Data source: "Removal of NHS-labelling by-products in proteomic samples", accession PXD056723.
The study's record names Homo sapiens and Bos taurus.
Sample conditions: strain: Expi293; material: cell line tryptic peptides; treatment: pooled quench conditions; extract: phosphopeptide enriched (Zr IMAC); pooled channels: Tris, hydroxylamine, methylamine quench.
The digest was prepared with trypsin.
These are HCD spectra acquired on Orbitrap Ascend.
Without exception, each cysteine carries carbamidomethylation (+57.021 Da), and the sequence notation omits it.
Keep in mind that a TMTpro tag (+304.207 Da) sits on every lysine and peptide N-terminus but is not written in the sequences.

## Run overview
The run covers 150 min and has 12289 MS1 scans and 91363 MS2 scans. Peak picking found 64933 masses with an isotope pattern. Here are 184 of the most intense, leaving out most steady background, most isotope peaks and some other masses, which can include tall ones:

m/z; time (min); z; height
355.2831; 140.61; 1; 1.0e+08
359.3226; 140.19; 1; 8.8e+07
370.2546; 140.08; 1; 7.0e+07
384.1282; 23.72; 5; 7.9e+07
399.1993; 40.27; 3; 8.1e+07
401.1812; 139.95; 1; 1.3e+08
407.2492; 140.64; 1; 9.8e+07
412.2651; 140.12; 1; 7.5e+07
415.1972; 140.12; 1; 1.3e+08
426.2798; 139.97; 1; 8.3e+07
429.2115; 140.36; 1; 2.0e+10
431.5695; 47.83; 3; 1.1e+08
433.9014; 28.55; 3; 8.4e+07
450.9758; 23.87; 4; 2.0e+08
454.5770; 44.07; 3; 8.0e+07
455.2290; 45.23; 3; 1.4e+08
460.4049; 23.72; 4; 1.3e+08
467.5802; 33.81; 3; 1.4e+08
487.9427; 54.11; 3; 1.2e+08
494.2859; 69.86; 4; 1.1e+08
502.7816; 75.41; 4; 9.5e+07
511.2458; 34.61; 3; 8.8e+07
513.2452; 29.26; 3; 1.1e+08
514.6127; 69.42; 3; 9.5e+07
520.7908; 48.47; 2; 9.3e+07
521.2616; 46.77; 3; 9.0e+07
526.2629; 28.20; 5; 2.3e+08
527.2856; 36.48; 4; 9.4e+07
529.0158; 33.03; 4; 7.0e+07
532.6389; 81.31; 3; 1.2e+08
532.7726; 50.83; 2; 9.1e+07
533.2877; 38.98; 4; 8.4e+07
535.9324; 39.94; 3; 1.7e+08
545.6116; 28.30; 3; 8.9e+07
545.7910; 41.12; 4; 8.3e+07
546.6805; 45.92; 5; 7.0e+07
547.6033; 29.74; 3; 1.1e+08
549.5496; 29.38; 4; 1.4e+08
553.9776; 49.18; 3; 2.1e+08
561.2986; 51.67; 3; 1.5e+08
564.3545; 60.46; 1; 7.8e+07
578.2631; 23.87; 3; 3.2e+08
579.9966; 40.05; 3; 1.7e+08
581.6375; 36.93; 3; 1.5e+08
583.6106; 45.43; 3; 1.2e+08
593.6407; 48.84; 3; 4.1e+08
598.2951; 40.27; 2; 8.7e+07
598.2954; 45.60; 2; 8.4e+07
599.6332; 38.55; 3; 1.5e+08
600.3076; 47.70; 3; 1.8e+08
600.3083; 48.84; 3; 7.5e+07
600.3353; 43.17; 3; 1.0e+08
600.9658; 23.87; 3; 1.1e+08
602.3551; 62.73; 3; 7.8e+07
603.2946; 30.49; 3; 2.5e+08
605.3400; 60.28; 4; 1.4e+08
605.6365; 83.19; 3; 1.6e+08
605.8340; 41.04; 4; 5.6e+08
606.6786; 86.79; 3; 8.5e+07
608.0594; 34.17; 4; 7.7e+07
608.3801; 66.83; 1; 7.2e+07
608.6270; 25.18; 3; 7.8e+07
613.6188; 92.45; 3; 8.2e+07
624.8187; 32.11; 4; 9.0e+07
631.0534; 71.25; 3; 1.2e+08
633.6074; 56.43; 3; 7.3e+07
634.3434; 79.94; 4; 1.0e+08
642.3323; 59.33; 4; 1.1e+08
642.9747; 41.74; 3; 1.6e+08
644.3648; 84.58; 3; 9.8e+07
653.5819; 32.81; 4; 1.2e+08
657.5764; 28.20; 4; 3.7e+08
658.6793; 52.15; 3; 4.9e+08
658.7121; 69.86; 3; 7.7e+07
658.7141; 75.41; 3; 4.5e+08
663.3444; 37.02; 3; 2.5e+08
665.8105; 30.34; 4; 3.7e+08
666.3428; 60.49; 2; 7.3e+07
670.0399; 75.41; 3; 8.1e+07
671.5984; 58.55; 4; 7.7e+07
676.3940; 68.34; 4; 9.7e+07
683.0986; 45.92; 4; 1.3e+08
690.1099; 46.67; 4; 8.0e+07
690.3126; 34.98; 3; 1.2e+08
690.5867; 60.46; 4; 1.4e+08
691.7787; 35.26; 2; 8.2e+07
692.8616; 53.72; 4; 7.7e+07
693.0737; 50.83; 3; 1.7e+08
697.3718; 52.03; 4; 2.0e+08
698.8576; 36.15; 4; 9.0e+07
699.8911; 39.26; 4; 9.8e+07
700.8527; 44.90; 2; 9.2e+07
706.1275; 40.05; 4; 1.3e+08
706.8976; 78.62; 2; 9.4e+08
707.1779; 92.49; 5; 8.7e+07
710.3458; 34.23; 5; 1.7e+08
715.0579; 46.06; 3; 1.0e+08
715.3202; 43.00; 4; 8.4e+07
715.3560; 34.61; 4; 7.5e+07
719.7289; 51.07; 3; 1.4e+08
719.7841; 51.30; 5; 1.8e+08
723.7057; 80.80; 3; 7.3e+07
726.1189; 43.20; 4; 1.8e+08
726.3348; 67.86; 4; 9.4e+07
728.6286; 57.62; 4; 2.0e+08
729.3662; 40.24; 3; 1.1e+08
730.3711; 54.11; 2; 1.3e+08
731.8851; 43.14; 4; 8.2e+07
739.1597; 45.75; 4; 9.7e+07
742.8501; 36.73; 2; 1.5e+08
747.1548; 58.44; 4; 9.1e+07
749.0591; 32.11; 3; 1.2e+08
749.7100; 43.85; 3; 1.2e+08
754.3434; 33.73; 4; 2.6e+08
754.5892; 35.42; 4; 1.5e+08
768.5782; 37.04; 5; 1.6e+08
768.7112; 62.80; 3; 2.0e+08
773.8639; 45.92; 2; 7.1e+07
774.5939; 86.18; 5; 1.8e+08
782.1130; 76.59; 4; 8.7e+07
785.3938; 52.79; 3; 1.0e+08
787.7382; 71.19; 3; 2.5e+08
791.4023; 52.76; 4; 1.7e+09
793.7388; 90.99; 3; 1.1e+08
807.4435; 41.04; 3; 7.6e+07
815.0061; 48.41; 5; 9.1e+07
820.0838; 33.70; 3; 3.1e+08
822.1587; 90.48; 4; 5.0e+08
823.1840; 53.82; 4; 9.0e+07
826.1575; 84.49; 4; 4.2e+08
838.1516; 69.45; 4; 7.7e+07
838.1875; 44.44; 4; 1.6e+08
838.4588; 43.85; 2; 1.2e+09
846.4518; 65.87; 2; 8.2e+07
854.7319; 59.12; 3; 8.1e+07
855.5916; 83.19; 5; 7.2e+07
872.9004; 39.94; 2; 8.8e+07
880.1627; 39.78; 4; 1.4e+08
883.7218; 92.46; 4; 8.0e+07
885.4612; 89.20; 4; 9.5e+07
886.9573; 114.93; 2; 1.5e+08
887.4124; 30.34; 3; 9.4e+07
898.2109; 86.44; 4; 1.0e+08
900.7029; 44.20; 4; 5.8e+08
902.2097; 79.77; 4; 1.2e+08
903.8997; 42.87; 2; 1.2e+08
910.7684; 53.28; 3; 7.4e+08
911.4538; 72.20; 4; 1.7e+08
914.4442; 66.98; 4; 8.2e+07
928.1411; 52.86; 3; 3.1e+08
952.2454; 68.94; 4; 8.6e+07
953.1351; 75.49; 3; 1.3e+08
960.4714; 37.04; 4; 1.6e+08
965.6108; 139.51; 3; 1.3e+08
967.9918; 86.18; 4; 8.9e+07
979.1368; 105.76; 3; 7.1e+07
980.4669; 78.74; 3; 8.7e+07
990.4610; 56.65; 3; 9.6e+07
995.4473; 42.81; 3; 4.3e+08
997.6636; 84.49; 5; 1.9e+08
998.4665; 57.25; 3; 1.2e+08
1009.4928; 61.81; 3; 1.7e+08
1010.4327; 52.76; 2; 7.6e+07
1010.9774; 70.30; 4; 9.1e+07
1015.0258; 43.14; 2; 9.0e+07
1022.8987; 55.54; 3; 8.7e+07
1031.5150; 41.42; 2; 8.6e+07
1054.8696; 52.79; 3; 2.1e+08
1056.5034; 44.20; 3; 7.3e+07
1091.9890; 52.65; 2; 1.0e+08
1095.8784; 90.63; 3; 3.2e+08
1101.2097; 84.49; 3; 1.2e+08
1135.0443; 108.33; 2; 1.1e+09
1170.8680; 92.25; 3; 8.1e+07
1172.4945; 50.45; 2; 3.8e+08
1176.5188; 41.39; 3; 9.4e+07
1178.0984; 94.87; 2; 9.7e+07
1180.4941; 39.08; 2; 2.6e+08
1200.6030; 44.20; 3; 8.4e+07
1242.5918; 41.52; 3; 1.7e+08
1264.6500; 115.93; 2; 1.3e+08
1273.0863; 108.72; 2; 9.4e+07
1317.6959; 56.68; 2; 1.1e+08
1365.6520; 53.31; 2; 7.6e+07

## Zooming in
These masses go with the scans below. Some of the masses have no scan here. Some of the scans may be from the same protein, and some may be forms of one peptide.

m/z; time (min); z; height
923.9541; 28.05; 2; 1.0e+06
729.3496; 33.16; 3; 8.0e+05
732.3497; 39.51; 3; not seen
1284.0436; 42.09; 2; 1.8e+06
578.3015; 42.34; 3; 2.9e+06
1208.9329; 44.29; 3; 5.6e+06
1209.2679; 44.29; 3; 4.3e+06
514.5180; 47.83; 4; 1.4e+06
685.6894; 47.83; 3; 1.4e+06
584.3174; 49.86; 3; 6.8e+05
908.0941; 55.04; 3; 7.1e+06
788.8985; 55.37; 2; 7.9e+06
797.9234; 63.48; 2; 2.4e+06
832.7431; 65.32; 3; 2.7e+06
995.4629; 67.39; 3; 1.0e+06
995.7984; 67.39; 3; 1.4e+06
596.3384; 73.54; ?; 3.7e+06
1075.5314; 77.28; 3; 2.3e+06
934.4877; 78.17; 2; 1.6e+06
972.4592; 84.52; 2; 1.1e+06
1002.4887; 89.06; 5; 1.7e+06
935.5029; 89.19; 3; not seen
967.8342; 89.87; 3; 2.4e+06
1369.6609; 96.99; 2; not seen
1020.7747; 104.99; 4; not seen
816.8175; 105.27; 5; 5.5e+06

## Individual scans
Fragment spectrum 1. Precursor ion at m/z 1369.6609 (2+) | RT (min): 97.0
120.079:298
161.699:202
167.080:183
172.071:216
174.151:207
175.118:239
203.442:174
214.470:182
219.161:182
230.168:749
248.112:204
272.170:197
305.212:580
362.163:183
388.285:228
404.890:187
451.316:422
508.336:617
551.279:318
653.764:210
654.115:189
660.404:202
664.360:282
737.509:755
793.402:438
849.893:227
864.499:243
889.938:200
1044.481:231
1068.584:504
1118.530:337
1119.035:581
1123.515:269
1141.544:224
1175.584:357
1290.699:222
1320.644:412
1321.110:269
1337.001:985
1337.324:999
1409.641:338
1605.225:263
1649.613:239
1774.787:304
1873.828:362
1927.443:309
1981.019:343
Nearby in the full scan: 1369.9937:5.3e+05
Peak assignments: nothing assigned
Peptide matches: no reliable match

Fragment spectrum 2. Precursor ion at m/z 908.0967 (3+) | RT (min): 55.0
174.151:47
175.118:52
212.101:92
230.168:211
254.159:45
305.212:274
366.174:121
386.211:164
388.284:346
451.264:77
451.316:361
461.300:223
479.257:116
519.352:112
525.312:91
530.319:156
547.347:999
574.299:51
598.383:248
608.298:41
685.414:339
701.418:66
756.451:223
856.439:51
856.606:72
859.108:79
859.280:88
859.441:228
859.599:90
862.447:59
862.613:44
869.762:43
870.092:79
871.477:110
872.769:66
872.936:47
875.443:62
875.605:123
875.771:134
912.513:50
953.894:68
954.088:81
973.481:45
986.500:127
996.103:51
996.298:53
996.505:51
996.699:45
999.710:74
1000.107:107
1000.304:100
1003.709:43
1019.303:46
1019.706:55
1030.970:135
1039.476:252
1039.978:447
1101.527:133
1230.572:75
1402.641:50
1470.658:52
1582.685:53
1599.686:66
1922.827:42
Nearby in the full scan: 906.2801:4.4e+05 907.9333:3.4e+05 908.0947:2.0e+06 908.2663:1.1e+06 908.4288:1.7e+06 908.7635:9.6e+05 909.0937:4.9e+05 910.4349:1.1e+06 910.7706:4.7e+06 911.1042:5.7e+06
Peak assignments: y1 +K at 451.316; y2 +F at 598.383; y3 +S at 685.414; y4 +A at 756.451; intact tag at 305.212
Peptide matches:
1. QHSY(+79.97)TSNGPTFMETASFK isolated at M+1 [35%]
2. QHS(+79.97)YTSNGPTFMETASFK isolated at M+1 [5%]
From: Rho guanine nucleotide exchange factor TIAM1 (TIAM1, Q13009), if the peptide is right

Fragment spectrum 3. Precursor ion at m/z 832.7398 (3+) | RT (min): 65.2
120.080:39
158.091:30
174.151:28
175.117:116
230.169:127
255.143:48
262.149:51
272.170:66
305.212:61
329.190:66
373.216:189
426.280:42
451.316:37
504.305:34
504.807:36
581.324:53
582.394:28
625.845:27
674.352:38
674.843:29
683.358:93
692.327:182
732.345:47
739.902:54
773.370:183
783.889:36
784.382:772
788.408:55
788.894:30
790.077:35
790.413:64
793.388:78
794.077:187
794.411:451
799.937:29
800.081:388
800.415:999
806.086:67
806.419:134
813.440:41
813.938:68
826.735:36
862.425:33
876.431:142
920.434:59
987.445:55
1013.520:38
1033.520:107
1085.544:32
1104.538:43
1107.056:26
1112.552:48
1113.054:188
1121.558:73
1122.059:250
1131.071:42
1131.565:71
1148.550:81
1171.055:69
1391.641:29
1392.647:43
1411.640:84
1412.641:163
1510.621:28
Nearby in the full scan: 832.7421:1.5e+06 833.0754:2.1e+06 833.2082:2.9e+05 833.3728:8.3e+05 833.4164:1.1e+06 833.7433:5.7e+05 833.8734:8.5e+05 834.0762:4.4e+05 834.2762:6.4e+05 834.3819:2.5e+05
Peak assignments: y1 +R at 175.117; y2 +P at 272.170; y3 +T at 373.216; y7 at 773.370; y8 +F at 920.434; y9 +L at 1033.520; y10 +D at 1148.550; y12 +QD at 1391.641; b2 2+ +KN at 426.280; b6 2+ at 674.843; b7 2+ +D at 732.345; b8 2+ +L at 788.894; b9 2+ +F at 862.425; y1-NH3 at 158.091; y2-NH3 at 255.143; b4-H3PO4 2+ at 504.305; b6-H3PO4 2+ at 625.845; b7-H3PO4 2+ at 683.358; b8-H3PO4 2+ at 739.902; b9-H3PO4 2+ at 813.440; b13-H3PO4 2+ at 1013.520; b14-NH3 2+ at 1104.538; b15-H3PO4 2+ at 1112.552; precursor-H3PO4 3+ at 800.081; precursor-H2O 3+ at 826.735; imm. F at 120.080; intact tag at 305.212; b4-H3PO4 2+ isotope at 504.807; precursor-H3PO4 3+ isotope at 800.415; b9-H3PO4 2+ isotope at 813.938; y12 isotope at 1392.647
Peptide matches:
1. KNSS(+79.97)QDDLFPTSDTPR [70%]
2. KNS(+79.97)SQDDLFPTSDTPR [30%]
From: RNA polymerase II-associated protein 3 (RPAP3, Q9H6T3)

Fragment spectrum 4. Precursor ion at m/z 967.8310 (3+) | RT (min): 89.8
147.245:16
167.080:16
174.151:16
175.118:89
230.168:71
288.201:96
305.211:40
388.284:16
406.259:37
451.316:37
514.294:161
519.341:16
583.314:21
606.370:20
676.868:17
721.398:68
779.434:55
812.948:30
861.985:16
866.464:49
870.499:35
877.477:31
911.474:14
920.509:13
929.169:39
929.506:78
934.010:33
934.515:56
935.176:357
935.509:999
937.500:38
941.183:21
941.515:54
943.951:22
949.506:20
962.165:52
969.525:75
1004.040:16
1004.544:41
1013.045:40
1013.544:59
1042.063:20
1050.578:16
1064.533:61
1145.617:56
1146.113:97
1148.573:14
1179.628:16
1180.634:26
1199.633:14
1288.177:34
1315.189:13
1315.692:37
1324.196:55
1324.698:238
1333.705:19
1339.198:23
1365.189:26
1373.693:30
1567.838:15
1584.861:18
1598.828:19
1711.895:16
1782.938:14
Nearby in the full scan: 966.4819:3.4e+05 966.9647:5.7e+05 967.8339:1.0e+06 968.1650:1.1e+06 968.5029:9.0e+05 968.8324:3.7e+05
Peak assignments: y1 +R at 175.118; y2 +L at 288.201; y4 +PE at 514.294; b1 +T at 406.259; b2 +L at 519.341; b3 +S at 606.370; b4 +D at 721.398; b6 +VE at 949.506; b7 +D at 1064.533; b9 2+ +QK at 812.948; b10 2+ +E at 877.477; b11 2+ +L at 934.010; b12 2+ +A at 969.525; b13 2+ +S at 1013.045; y5-H3PO4 at 583.314; y7-H3PO4 at 779.434; y8-H3PO4 at 866.464; y9-H3PO4 at 937.500; y10-H3PO4 at 1050.578; y11-H3PO4 at 1179.628; y13-H3PO4 2+ at 870.499; y16-H3PO4 2+ at 1042.063; y19-H3PO4 2+ at 1199.633; b13-H2O 2+ at 1004.040; b16-H3PO4 2+ at 1145.617; precursor-H3PO4 3+ at 935.176; precursor-NH3 3+ at 962.165; intact tag at 305.211; b11 2+ isotope at 934.515; precursor-H3PO4 3+ isotope at 935.509; b13 2+ isotope at 1013.544; b16-H3PO4 2+ isotope at 1146.113
Peptide matches:
1. TLSDVEDQKELASPVS(+79.97)PELR [98%]
From: E3 ubiquitin-protein ligase UBR4 (UBR4, Q5T4S7)

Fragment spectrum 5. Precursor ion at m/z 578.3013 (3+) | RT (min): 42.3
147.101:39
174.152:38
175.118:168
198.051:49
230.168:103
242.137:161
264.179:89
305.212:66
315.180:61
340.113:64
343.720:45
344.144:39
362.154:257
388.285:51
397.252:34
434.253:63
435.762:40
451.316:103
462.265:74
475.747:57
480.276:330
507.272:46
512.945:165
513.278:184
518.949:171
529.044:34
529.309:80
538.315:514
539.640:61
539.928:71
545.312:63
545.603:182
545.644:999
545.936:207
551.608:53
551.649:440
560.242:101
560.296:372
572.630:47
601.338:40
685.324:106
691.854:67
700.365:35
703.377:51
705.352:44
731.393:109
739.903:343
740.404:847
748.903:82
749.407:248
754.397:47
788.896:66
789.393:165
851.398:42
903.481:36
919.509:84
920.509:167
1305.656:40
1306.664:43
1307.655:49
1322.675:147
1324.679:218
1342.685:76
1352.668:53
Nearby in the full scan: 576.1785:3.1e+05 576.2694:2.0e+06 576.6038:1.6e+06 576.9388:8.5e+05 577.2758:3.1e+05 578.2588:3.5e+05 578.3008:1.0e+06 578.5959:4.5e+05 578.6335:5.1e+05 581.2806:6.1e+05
Peak assignments: y1 +R at 175.118; y3 2+ +WK at 397.252; y6 2+ +PAN at 538.315; b1 +E at 434.253; y8-H3PO4 2+ at 601.338; b3-H3PO4 at 560.296; precursor-H3PO4 3+ at 545.644; precursor-NH3 3+ at 572.630; intact tag at 305.212
Peptide matches:
1. EGS(+79.97)PANWKR [98%]
From: Actin-like protein 6A (ACTL6A, O96019)

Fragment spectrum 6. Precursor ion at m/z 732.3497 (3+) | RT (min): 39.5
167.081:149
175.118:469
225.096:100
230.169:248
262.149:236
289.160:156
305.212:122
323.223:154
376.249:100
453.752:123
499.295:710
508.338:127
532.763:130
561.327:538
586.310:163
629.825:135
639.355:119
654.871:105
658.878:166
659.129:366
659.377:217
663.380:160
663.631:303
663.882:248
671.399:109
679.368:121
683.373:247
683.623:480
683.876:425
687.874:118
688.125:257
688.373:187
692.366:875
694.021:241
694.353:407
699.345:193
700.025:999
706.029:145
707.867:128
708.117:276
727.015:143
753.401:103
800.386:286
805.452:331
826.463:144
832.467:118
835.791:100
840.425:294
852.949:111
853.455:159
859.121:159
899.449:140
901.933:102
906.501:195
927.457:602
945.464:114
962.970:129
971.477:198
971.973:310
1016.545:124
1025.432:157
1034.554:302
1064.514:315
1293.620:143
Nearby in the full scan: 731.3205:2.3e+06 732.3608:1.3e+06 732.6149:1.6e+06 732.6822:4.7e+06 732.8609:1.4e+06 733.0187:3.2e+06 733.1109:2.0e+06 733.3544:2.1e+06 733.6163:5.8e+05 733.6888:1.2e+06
Peak assignments: nothing assigned
Peptide matches: no peptide assigned

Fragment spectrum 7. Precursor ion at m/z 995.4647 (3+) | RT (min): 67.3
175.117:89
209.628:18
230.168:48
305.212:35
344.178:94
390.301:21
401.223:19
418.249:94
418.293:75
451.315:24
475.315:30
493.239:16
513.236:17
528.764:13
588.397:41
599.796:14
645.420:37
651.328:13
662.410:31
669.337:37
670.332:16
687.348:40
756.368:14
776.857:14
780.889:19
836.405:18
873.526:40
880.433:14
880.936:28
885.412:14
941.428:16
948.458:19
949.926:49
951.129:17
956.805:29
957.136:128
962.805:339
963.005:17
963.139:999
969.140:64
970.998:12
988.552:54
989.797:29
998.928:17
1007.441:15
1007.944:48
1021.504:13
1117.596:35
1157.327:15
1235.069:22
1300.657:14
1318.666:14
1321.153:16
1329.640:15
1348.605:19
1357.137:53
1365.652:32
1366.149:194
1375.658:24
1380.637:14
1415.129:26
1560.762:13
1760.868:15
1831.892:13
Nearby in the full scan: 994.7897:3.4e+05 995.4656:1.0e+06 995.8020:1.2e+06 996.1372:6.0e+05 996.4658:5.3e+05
Peak assignments: y1 +R at 175.117; y3 +SR at 418.249; y3 2+ at 209.628; y6 +PGD at 687.348; y6 2+ at 344.178; y18 2+ at 998.928; b1 +L at 418.293; b2 +G at 475.315; b3 +L at 588.397; b4 +G at 645.420; b6 +LD at 873.526; b7 +D at 988.552; b8 +E at 1117.596; b10 +SN at 1318.666; b12 +NQ at 1560.762; y3-NH3 at 401.223; y6-H2O at 669.337; y7-H3PO4 at 756.368; y9-H3PO4 2+ at 493.239; y10-H3PO4 2+ at 528.764; y12-H3PO4 2+ at 599.796; y17-H3PO4 2+ at 885.412; y18-H3PO4 2+ at 949.926; y19-H3PO4 2+ at 1007.441; y24-H3PO4 2+ at 1235.069; b10-H2O at 1300.657; a1 at 390.301; precursor-H3PO4 3+ at 962.805; precursor-NH3 3+ at 989.797; PGDSR internal at 513.236; intact tag at 305.212; precursor-H3PO4 3+ isotope at 963.139
Peptide matches:
1. LGLGLDDESNNQQAAATQS(+79.97)PGDSRR [98%]
From: Histone acetyltransferase p300 (EP300, Q09472)

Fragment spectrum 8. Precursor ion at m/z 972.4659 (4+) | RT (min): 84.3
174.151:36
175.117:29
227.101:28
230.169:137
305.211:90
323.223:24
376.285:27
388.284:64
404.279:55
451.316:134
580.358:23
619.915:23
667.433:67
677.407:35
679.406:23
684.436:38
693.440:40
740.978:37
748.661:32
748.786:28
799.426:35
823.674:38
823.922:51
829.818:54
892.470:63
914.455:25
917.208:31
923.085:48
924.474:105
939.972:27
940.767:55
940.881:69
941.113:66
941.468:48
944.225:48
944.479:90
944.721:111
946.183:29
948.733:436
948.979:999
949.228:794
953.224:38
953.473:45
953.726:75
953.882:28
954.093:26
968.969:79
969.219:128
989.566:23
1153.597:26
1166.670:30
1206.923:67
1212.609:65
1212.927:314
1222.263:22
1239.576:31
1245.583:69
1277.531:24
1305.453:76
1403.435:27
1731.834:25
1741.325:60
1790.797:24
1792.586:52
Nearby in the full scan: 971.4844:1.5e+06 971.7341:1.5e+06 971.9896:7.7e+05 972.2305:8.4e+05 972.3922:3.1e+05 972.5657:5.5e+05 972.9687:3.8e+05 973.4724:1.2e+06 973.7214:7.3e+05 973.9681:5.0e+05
Peak assignments: nothing assigned
Peptide matches: none found

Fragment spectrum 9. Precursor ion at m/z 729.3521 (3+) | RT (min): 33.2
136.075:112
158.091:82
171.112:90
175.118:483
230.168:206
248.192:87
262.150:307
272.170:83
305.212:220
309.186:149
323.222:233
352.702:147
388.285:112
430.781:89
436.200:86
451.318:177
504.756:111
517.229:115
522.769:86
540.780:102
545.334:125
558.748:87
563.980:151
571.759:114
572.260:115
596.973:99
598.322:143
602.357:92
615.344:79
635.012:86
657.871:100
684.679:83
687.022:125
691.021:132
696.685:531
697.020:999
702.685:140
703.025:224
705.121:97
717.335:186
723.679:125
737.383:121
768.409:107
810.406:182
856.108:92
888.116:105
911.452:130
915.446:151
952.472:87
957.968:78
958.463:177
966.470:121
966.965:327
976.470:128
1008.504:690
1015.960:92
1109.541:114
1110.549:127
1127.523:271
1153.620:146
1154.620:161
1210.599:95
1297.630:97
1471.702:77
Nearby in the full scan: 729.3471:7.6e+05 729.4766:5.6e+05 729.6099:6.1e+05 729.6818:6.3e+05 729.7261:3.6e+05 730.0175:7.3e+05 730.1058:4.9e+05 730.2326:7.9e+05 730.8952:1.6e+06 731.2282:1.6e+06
Peak assignments: y1 +R at 175.118; y7 at 810.406; y8 +T at 911.452; y9 +P at 1008.504; y9 2+ at 504.756; y10 +T at 1109.541; y11 +T at 1210.599; y12 +S at 1297.630; y14 +SS at 1471.702; y1-NH3 at 158.091; b3-H3PO4 2+ at 309.186; b4-H3PO4 2+ at 352.702; b5-H2O 2+ at 436.200; b8-H3PO4 2+ at 540.780; precursor-H3PO4 3+ at 696.685; imm. Y at 136.075; intact tag at 305.212; precursor-H3PO4 3+ isotope at 697.020; y10 isotope at 1110.549
Peptide matches:
1. RSS(+79.97)SSSTTPTSANSLYR [70%]
2. RS(+79.97)SSSSTTPTSANSLYR [20%]
3. RSSS(+79.97)SSTTPTSANSLYR [5%]
From: Cingulin-like protein 1 (CGNL1, Q0VF96)

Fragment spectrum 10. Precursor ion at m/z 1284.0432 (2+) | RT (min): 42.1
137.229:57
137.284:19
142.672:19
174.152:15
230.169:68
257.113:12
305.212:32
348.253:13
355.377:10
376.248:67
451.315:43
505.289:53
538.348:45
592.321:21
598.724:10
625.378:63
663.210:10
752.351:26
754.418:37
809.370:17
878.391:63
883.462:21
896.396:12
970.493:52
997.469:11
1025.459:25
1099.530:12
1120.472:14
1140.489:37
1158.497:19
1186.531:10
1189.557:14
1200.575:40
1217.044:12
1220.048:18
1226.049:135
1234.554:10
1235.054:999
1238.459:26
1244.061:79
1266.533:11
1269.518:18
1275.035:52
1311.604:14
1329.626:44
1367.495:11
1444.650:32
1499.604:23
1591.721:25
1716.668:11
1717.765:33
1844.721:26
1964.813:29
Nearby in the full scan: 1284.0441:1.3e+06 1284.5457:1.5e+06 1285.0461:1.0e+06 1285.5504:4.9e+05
Peak assignments: y1 +K at 451.315; y2 +S at 538.348; y3 +S at 625.378; y4 +E at 754.418; y5 +E at 883.462; y6 +S at 970.493; y7 +E at 1099.530; y8 +T at 1200.575; y9 +E at 1329.626; y10 +D at 1444.650; y11 +F at 1591.721; b1 +A at 376.248; b2 +E at 505.289; b3 +S at 592.321; b4 +C at 752.351; b5 +G at 809.370; b8 +S(+79.97)FD at 1238.459; b9 +E at 1367.495; y9-H2O at 1311.604; y13-H3PO4 at 1717.765; y15-H3PO4 at 1964.813; b6-H3PO4 at 878.391; b7-H3PO4 at 1025.459; b8-H3PO4 at 1140.489; b9-H3PO4 at 1269.518; b11-H3PO4 at 1499.604; b14-H3PO4 at 1844.721; a1 at 348.253; precursor-H3PO4 2+ at 1235.054; precursor-H2O 2+ at 1275.035; intact tag at 305.212
Peptide matches:
1. AESCGS(+79.97)FDETESEESSK [99%]
From: Sorting nexin-24 (SNX24, Q9Y343)

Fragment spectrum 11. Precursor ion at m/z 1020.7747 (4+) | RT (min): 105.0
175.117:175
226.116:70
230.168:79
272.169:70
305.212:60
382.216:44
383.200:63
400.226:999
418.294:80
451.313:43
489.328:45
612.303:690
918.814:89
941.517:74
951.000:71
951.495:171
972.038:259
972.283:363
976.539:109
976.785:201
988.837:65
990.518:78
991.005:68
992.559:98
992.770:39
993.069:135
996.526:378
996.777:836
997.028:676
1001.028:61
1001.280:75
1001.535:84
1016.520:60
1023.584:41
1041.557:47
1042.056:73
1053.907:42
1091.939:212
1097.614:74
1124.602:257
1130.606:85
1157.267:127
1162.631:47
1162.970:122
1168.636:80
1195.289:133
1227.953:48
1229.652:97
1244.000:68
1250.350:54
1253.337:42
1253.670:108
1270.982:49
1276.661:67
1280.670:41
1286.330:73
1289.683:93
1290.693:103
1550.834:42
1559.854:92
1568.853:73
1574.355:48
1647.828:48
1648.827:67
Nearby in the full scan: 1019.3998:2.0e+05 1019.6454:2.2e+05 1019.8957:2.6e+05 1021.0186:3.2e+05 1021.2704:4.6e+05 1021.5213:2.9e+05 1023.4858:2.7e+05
Peak assignments: y1 +R at 175.117; y3 +PQ at 400.226; y5 +PD at 612.303; y15 at 1647.828; y17 2+ +PR at 951.000; b1 +L at 418.294; b2 +A at 489.328; y3-H2O at 382.216; y3-NH3 at 383.200; b10-H3PO4 at 1229.652; b14-H3PO4 2+ at 1041.557; precursor-NH3 4+ at 1016.520; PAG internal at 226.116; intact tag at 305.212; b14-H3PO4 2+ isotope at 1042.056; y15 isotope at 1648.827
Peptide matches:
1. LAAAEETAVS(+79.97)PRKS(+79.97)PRPAGPQLFLPDPDPQR [80%]
2. LAAAEET(+79.97)AVSPRKS(+79.97)PRPAGPQLFLPDPDPQR [5%]
From: Protein PAXX (PAXX, Q9BUH6)

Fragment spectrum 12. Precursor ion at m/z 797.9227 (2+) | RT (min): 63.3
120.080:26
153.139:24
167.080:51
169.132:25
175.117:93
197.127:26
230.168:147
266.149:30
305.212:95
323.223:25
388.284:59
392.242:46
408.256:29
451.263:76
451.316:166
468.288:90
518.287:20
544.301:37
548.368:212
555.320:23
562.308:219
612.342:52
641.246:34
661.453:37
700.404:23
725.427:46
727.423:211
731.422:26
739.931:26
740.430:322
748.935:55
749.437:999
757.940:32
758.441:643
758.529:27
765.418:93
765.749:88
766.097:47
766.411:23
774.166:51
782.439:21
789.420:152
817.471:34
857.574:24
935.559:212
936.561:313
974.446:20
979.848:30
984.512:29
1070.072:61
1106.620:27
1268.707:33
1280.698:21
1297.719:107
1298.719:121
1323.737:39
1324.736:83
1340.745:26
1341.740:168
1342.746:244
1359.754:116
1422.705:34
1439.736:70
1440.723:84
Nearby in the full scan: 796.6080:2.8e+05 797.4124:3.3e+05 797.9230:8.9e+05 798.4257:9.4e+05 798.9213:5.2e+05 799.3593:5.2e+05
Peak assignments: y1 +R at 175.117; y4 +PPV at 468.288; y5 +S at 555.320; y6 +G at 612.342; y7 +I at 725.427; y9 +PI at 935.559; b1 +S at 392.242; y4-NH3 at 451.263; b3-H3PO4 at 562.308; precursor-H3PO4 2+ at 748.935; intact tag at 305.212
Peptide matches:
1. STS(+79.97)PIIGSPPVR [95%]
From: Protein PAT1 homolog 1 (PATL1, Q86TB9)

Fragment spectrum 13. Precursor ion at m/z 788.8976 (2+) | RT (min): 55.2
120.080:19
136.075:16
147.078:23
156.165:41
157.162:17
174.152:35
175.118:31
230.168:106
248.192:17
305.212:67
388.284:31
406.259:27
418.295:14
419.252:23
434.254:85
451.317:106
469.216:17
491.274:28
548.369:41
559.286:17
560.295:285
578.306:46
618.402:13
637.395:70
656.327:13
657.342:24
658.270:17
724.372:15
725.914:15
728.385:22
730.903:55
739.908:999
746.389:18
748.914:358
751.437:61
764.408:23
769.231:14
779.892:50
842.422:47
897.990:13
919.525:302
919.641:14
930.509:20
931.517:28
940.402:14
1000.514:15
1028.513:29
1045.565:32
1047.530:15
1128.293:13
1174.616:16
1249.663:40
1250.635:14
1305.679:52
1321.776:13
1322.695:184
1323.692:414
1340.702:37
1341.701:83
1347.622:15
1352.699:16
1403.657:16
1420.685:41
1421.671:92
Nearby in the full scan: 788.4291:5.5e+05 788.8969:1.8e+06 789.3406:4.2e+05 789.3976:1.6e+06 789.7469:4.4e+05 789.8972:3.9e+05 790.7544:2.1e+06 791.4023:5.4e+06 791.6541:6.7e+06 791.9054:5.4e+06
Peak assignments: y1 +K at 451.317; y2 +W at 637.395; y3 +N at 751.437; y5 +PA at 919.525; b1 +E at 434.254; b2 +G at 491.274; b3 +S(+79.97) at 658.270; b6 +PAN at 940.402; y7-H3PO4 at 1045.565; b3-H3PO4 at 560.295; b4-H3PO4 at 657.342; b5-H3PO4 at 728.385; b6-H3PO4 at 842.422; b7-H3PO4 at 1028.513; a1 at 406.259; precursor-H3PO4 2+ at 739.908; precursor-H2O 2+ at 779.892; PANW internal at 469.216; intact tag at 305.212
Peptide matches:
1. EGS(+79.97)PANWK [99%]
From: Actin-like protein 6A (ACTL6A, O96019)

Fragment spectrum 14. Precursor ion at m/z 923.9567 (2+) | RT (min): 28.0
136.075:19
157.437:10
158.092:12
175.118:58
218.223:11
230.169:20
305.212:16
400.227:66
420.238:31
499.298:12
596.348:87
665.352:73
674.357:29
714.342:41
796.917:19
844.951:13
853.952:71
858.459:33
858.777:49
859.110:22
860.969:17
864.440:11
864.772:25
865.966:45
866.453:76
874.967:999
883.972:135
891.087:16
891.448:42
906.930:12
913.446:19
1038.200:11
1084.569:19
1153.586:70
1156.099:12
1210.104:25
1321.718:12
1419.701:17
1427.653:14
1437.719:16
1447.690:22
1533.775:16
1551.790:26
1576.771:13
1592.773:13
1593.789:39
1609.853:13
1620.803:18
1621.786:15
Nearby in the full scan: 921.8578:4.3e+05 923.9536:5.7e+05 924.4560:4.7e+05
Peak assignments: y1 +R at 175.118; y4 +PAG at 400.227; y5 +V at 499.298; y6 +P at 596.348; y14 at 1427.653; y14 2+ at 714.342; b1 +D at 420.238; b6 at 858.459; b8 +PE at 1084.569; b11 +S(+79.97)PV at 1447.690; y1-NH3 at 158.092; y9-H3PO4 at 891.448; y14-H3PO4 2+ at 665.352; b9-H3PO4 at 1153.586; precursor-H3PO4 2+ at 874.967; intact tag at 305.212
Peptide matches:
1. DAGGPRPES(+79.97)PVPAGR [99%]
From: Phosphatidylserine synthase 2 (PTDSS2, Q9BVG9)

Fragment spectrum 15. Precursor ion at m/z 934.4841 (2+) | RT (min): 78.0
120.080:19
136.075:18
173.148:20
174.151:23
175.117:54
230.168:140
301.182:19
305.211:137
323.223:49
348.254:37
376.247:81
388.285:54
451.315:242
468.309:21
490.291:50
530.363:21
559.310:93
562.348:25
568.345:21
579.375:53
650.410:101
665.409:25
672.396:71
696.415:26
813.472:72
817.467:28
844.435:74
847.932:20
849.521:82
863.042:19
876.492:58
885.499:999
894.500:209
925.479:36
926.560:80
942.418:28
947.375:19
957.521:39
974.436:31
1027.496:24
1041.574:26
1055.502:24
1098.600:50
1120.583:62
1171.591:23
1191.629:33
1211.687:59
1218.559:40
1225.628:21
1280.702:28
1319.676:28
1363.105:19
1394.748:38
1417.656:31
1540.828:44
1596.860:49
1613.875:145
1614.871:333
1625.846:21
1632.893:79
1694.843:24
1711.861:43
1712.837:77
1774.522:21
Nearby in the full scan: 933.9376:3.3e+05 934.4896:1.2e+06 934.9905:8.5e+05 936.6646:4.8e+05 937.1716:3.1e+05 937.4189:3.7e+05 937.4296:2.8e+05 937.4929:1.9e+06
Peak assignments: y1 +K at 451.315; y2 +Q at 579.375; y3 +A at 650.410; y4 +Y at 813.472; y5 +L at 926.560; y6 +D at 1041.574; y7 +G at 1098.600; y8 +L at 1211.687; b1 +A at 376.247; b2 +N at 490.291; b6 at 942.418; b7 +L at 1055.502; b8 +Y at 1218.559; b10 +AQ at 1417.656; y2-NH3 at 562.348; y9-H3PO4 at 1280.702; y10-H3PO4 at 1394.748; b3-H3PO4 at 559.310; b4-H3PO4 at 672.396; b6-H3PO4 at 844.435; b7-H3PO4 at 957.521; b8-H3PO4 at 1120.583; b9-H3PO4 at 1191.629; b10-H3PO4 at 1319.676; a1 at 348.254; precursor-H3PO4 2+ at 885.499; precursor-H2O 2+ at 925.479; imm. Y at 136.075; intact tag at 305.211
Peptide matches:
1. ANS(+79.97)LGDLYAQK [99%]
From: Rho guanine nucleotide exchange factor TIAM1 (TIAM1, Q13009)

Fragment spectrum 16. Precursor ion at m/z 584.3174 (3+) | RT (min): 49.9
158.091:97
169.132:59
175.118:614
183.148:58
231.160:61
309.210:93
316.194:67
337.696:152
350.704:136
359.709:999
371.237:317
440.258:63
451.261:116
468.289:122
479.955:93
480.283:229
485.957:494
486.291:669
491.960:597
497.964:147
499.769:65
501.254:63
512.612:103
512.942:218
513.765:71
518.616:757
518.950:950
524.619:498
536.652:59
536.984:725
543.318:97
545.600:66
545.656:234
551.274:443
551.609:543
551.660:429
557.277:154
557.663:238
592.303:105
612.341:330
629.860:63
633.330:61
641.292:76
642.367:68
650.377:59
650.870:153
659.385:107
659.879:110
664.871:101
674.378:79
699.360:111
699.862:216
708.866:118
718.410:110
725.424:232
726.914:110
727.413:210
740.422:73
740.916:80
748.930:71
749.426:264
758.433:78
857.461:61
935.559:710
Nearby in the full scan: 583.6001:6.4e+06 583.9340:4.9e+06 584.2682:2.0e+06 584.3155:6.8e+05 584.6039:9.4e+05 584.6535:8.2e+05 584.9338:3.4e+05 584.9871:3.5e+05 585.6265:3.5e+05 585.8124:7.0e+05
Compared with scan 12, this peptide measures about 156.10 Da heavier. Shared peaks include that scan's y1, y4, y6, y7 and y9.
Peak assignments: y1 +R at 175.118; y3 +PV at 371.237; y4 +P at 468.289; y6 +GS at 612.341; y7 +I at 725.424; y9 +PI at 935.559; b1 2+ +R at 231.160; b6 2+ at 513.765; y1-NH3 at 158.091; y4-NH3 at 451.261; b3-H2O 2+ at 316.194; b4-H3PO4 at 718.410; b4-H3PO4 2+ at 359.709; b9-H2O 2+ at 633.330; precursor-H3PO4 3+ at 551.660
Peptide matches:
1. RSTS(+79.97)PIIGSPPVR [60%]
2. RST(+79.97)SPIIGSPPVR [20%]
3. RS(+79.97)TSPIIGSPPVR [15%]
From: Protein PAT1 homolog 1 (PATL1, Q86TB9)

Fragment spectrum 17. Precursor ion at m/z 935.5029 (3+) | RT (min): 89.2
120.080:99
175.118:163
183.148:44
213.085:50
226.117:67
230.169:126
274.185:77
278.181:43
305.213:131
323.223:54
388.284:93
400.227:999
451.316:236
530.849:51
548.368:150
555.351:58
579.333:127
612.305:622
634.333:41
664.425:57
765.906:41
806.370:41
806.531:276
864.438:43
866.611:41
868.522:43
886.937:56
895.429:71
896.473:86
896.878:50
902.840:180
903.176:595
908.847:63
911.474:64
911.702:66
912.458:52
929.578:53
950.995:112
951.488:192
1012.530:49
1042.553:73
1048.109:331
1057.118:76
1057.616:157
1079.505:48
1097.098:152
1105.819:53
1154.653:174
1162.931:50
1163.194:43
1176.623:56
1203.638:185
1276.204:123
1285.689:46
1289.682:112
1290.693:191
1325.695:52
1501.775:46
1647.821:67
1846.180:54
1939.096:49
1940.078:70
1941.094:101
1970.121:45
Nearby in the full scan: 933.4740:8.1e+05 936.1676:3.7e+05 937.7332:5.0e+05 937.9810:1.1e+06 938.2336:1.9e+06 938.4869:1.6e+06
Peak assignments: y1 +R at 175.118; y3 +PQ at 400.227; y5 +PD at 612.305; y15 at 1647.821; y17 2+ +PR at 950.995; y17 3+ at 634.333; b4 2+ at 579.333; b14 2+ at 1097.098; y7-H2O at 806.370; b2-H3PO4 at 806.531; b14-H3PO4 2+ at 1048.109; precursor-H3PO4 3+ at 902.840; PD internal at 213.085; PQ internal at 226.117; imm. F at 120.080; intact tag at 305.213; y17 2+ isotope at 951.488
Peptide matches:
1. KS(+79.97)PRPAGPQLFLPDPDPQR [90%]
From: Protein PAXX (PAXX, Q9BUH6)

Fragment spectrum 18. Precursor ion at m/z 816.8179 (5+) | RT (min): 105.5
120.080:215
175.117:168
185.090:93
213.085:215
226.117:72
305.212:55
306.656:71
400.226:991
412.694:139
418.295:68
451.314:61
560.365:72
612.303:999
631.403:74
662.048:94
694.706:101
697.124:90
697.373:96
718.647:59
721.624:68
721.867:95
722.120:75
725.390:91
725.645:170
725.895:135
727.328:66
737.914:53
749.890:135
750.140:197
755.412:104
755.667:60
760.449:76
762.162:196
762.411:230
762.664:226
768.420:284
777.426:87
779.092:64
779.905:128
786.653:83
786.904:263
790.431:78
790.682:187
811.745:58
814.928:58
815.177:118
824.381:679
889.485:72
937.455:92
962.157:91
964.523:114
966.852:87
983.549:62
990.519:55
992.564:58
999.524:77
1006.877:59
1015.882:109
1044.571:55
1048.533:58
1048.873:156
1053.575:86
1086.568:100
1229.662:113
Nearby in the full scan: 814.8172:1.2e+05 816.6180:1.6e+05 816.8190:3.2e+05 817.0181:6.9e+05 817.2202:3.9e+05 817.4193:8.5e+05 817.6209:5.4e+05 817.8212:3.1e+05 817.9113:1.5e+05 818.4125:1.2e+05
Compared with scan 17, this peptide measures about 1275.57 Da heavier. Recurring here: scan 17's y1, y3 and y5.
Peak assignments: y1 +R at 175.117; y3 +PQ at 400.226; y5 +PD at 612.303; y5 2+ at 306.656; y6 +D at 727.328; y7 +P at 824.381; y7 2+ at 412.694; y8 +L at 937.455; b1 +L at 418.295; b3 +AA at 560.365; b4 +A at 631.403; b5 +E at 760.449; b6 +E at 889.485; b16 3+ at 811.745; b22 3+ at 999.524; b23 3+ +F at 1048.533; b10-H3PO4 at 1229.662; PD-CO internal at 185.090; PD internal at 213.085; PQ internal at 226.117; imm. F at 120.080; intact tag at 305.212; b23 3+ isotope at 1048.873
Peptide matches:
1. LAAAEETAVS(+79.97)PRKS(+79.97)PRPAGPQLFLPDPDPQR [80%]
2. LAAAEET(+79.97)AVSPRKS(+79.97)PRPAGPQLFLPDPDPQR [5%]
From: Protein PAXX (PAXX, Q9BUH6)

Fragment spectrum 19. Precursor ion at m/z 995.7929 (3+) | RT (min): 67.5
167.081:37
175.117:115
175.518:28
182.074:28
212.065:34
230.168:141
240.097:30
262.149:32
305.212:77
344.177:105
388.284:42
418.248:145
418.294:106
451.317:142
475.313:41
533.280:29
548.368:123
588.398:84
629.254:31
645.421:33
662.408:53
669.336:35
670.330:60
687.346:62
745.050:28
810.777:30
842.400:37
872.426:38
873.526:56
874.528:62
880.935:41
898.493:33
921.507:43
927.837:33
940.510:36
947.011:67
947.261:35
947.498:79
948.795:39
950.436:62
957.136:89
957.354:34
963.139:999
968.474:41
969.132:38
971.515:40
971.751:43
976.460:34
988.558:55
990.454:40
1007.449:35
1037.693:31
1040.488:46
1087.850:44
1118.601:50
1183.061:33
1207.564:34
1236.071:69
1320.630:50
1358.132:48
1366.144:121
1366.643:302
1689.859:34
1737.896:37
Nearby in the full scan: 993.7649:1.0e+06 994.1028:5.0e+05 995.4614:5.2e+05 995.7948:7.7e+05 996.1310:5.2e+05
Peak assignments: y1 +R at 175.117; y3 +SR at 418.248; y6 +PGD at 687.346; y6 2+ at 344.177; b1 +L at 418.294; b2 +G at 475.313; b3 +L at 588.398; b4 +G at 645.421; b6 +LD at 873.526; b7 +D at 988.558; y6-H2O at 669.336; y19-H3PO4 2+ at 1007.449; intact tag at 305.212; b6 isotope at 874.528
Peptide matches:
1. LGLGLDDESNNQQAAATQS(+79.97)PGDSRR isolated at M+1 [70%]
2. LGLGLDDES(+79.97)NNQQAAATQSPGDSRR isolated at M+1 [5%]
From: Histone acetyltransferase p300 (EP300, Q09472), if the peptide is right

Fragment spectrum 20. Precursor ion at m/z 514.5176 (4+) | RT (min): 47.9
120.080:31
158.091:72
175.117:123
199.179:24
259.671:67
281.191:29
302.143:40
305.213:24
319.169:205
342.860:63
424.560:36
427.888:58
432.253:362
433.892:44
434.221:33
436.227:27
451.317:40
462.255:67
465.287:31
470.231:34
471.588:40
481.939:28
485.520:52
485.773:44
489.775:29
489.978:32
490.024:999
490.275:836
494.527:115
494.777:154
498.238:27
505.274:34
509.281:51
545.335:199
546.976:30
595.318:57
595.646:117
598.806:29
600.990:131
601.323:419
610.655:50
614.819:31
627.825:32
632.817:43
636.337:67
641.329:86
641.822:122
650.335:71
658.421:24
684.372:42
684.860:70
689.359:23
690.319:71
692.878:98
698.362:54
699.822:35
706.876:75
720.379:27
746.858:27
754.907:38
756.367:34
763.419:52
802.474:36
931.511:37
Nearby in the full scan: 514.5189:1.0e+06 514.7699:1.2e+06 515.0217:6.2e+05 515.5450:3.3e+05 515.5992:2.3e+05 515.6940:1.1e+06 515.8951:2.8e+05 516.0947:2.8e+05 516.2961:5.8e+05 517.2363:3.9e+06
Peak assignments: y1 +R at 175.117; y3 +GS at 319.169; y4 +L at 432.253; y5 +L at 545.335; y6 +L at 658.421; y8 +GS at 802.474; y9 +E at 931.511; b2 2+ +GR at 259.671; y1-NH3 at 158.091; y3-NH3 at 302.143; y12-H3PO4 2+ at 636.337; y13-H3PO4 2+ at 684.860; y14-H3PO4 2+ at 720.379; b10-H3PO4 2+ at 650.335; b10-H2O 2+ at 690.319; b11-H3PO4 2+ at 706.876; b11-H2O 2+ at 746.858; b12-H3PO4 2+ at 763.419; precursor-H3PO4 4+ at 490.024; intact tag at 305.213; precursor-H3PO4 4+ isotope at 490.275
Peptide matches:
1. GRAPS(+79.97)RDEGSLLLGSR [90%]
2. GRAPSRDEGS(+79.97)LLLGSR [5%]
From: Leucine-rich repeat-containing protein 41 (LRRC41, Q15345)

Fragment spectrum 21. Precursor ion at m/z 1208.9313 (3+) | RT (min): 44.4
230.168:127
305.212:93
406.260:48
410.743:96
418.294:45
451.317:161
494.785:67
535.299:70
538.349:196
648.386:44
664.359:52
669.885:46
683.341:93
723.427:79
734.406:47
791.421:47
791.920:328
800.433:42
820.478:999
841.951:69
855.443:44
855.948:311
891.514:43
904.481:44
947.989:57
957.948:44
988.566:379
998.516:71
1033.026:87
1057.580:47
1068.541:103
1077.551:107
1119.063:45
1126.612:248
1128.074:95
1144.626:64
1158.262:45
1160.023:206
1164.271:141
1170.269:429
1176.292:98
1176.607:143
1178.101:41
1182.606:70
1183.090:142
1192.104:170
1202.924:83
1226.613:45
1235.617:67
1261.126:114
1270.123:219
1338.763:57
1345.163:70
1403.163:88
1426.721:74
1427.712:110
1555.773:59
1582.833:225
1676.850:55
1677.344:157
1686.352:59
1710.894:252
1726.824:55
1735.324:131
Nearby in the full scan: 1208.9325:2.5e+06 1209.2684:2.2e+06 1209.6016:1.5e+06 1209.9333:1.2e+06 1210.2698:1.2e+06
Peak assignments: y1 +K at 451.317; y2 +S at 538.349; y4 +GQ at 723.427; y5 +P at 820.478; y5 2+ at 410.743; y6 +A at 891.514; y7 +P at 988.566; y7 2+ at 494.785; y16 2+ at 957.948; b1 +T at 406.260; b2 +E at 535.299; b3 +I at 648.386; b6 +KEE at 1338.763; b6 2+ at 669.885; b7 2+ +E at 734.406; b8 +D at 1582.833; b8 2+ at 791.920; b9 +Q at 1710.894; b9 2+ at 855.948; b10 2+ +P at 904.481; b11 2+ +S at 947.989; b12 2+ +T at 998.516; b14 2+ +SA at 1077.551; b15 2+ +T at 1128.074; b16 2+ +Q at 1192.104; b17 2+ +S at 1235.617; b20 2+ +S(+79.97)PA at 1403.163; y8-H3PO4 at 1057.580; y9-H3PO4 at 1144.626; b13-H2O 2+ at 1033.026; b14-H2O 2+ at 1068.541; b15-H2O 2+ at 1119.063; b16-H2O 2+ at 1183.090; b17-H2O 2+ at 1226.613; b18-H3PO4 2+ at 1270.123; precursor-H2O 3+ at 1202.924; intact tag at 305.212
Peptide matches:
1. TEIKEEEDQPSTSATQSS(+79.97)PAPGQSK [95%]
From: Histone acetyltransferase p300 (EP300, Q09472)

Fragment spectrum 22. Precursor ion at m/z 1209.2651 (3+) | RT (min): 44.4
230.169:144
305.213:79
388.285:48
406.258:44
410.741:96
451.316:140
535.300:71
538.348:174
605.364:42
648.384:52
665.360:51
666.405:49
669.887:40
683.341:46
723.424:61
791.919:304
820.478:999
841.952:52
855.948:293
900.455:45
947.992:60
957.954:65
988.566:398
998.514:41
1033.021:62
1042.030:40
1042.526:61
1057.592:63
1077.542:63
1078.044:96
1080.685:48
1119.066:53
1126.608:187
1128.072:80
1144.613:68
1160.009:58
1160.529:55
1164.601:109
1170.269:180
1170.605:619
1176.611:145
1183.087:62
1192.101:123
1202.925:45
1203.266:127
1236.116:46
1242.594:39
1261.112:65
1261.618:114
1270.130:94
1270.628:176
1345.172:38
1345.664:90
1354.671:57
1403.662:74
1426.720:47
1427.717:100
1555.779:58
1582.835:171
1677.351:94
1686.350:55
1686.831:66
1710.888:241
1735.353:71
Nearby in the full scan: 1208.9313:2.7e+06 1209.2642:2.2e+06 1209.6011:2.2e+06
Peak assignments: y1 +K at 451.316; y2 +S at 538.348; y3 +Q at 666.405; y4 +G at 723.424; y5 +P at 820.478; y5 2+ at 410.741; y7 +PA at 988.566; y9 +SS(+79.97) at 1242.594; y16 2+ at 957.954; b1 +T at 406.258; b2 +E at 535.300; b3 +I at 648.384; b4 +K at 1080.685; b5 2+ +E at 605.364; b6 2+ +E at 669.887; b8 +ED at 1582.835; b8 2+ at 791.919; b9 +Q at 1710.888; b9 2+ at 855.948; b11 2+ +PS at 947.992; b12 2+ +T at 998.514; b13 2+ +S at 1042.030; b14 2+ +A at 1077.542; b15 2+ +T at 1128.072; b16 2+ +Q at 1192.101; y8-H3PO4 at 1057.592; y9-H3PO4 at 1144.613; b13-H2O 2+ at 1033.021; b15-H2O 2+ at 1119.066; b16-H2O 2+ at 1183.087; b18-H3PO4 2+ at 1270.130; precursor-H2O 3+ at 1202.925; precursor-NH3 3+ at 1203.266; intact tag at 305.213; b13 2+ isotope at 1042.526; b14 2+ isotope at 1078.044; b18-H3PO4 2+ isotope at 1270.628
Peptide matches:
1. TEIKEEEDQPSTSATQSS(+79.97)PAPGQSK isolated at M+1 [95%]
From: Histone acetyltransferase p300 (EP300, Q09472)

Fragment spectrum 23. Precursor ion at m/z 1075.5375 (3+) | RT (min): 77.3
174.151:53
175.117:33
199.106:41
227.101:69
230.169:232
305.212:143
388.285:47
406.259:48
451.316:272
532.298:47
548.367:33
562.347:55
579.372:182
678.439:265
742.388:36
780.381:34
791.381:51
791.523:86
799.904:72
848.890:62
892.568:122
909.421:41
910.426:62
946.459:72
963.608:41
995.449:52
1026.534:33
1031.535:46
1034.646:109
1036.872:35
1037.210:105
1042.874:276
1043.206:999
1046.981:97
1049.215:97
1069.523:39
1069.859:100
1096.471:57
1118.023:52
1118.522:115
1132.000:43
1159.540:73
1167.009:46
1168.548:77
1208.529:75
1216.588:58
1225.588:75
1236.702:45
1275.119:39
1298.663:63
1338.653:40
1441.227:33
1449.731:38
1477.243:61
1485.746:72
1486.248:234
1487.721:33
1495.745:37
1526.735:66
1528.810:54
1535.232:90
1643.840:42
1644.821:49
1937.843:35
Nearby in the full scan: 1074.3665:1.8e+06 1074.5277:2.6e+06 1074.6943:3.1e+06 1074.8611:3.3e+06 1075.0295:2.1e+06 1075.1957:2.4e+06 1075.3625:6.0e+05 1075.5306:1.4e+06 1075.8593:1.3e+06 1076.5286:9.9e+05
Peak assignments: y1 +K at 451.316; y2 +Q at 579.372; y3 +V at 678.439; y4 +I at 791.523; y5 +T at 892.568; y6 +A at 963.608; y7 +A at 1034.646; y9 +SD at 1236.702; y11 +YE at 1528.810; y12 +D at 1643.840; b1 +T at 406.259; b9 2+ at 791.381; b10 2+ +D at 848.890; b16 2+ at 1167.009; y2-NH3 at 562.347; b3-H3PO4 at 532.298; b9-H3PO4 2+ at 742.388; b10-H3PO4 2+ at 799.904; b14-H3PO4 2+ at 1046.981; b16-H3PO4 2+ at 1118.023; b17-H3PO4 2+ at 1168.548; b17-H2O 2+ at 1208.529; b20-H3PO4 2+ at 1338.653; precursor-H3PO4 3+ at 1042.874; precursor-H2O 3+ at 1069.523; precursor-NH3 3+ at 1069.859; intact tag at 305.212; precursor-H3PO4 3+ isotope at 1043.206; b16-H3PO4 2+ isotope at 1118.522
Peptide matches:
1. TGS(+79.97)TSSKEDDYESDAATIVQK [70%]
2. TGSTS(+79.97)SKEDDYESDAATIVQK [15%]
3. TGSTSS(+79.97)KEDDYESDAATIVQK [5%]
4. TGST(+79.97)SSKEDDYESDAATIVQK [5%]
From: E3 ubiquitin-protein ligase UBR4 (UBR4, Q5T4S7)

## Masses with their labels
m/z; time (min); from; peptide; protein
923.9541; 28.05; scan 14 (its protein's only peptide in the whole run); DAGGPRPES(+79.97)PVPAGR; PTDSS2 (rests on one peptide)
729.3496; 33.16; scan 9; RSS(+79.97)SSSTTPTSANSLYR (site uncertain); CGNL1
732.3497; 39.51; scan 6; unlabelled; -
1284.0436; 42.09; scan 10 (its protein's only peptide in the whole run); AESCGS(+79.97)FDETESEESSK; SNX24 (rests on one peptide)
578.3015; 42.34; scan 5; EGS(+79.97)PANWKR; ACTL6A
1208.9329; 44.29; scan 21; TEIKEEEDQPSTSATQSS(+79.97)PAPGQSK; EP300
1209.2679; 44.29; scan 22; TEIKEEEDQPSTSATQSS(+79.97)PAPGQSK isolated at M+1; EP300
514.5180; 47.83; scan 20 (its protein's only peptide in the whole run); GRAPS(+79.97)RDEGSLLLGSR (site uncertain); LRRC41 (rests on one peptide)
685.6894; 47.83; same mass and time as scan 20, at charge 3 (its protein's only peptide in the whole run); GRAPS(+79.97)RDEGSLLLGSR (site uncertain); LRRC41 (rests on one peptide)
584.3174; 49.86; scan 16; RSTS(+79.97)PIIGSPPVR (site uncertain); PATL1
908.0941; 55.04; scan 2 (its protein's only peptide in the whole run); QHSY(+79.97)TSNGPTFMETASFK isolated at M+1 (only a guess); TIAM1, if the peptide is right (rests on one peptide)
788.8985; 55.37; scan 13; EGS(+79.97)PANWK; ACTL6A
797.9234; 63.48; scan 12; STS(+79.97)PIIGSPPVR; PATL1
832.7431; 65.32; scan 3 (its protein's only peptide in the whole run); KNSS(+79.97)QDDLFPTSDTPR (site uncertain); RPAP3 (rests on one peptide)
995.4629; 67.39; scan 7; LGLGLDDESNNQQAAATQS(+79.97)PGDSRR; EP300
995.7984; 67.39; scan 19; LGLGLDDESNNQQAAATQS(+79.97)PGDSRR isolated at M+1 (uncertain); EP300, if the peptide is right
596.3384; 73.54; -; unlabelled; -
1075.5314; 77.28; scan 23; TGS(+79.97)TSSKEDDYESDAATIVQK (site uncertain); UBR4
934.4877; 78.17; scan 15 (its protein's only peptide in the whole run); ANS(+79.97)LGDLYAQK; TIAM1 (rests on one peptide)
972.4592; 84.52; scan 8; unlabelled; -
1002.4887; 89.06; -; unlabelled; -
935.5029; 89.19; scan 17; KS(+79.97)PRPAGPQLFLPDPDPQR; PAXX
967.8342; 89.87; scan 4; TLSDVEDQKELASPVS(+79.97)PELR; UBR4
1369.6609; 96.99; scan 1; unlabelled; -
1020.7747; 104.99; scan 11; LAAAEETAVS(+79.97)PRKS(+79.97)PRPAGPQLFLPDPDPQR (site uncertain); PAXX
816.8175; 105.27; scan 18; LAAAEETAVS(+79.97)PRKS(+79.97)PRPAGPQLFLPDPDPQR (site uncertain); PAXX

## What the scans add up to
- Scans 4 and 23: 2 peptides of E3 ubiquitin-protein ligase UBR4 (UBR4, Q5T4S7). These scans cover residues 166-185 and 360-380 of its 5183 residues.
- Scans 5 and 13: 2 peptides of Actin-like protein 6A (ACTL6A, O96019). These scans cover residues 231-239 of its 429 residues.
- Scans 7, 21 and 22: 2 peptides of Histone acetyltransferase p300 (EP300, Q09472). These scans cover residues 1021-1045 and 1708-1732 of its 2414 residues. Scan 19 may belong here too.
- Scans 11, 17 and 18: 2 peptides of Protein PAXX (PAXX, Q9BUH6). These scans cover residues 139-169 of its 204 residues.
- Scans 12 and 16: 2 peptides of Protein PAT1 homolog 1 (PATL1, Q86TB9). These scans cover residues 176-188 of its 770 residues.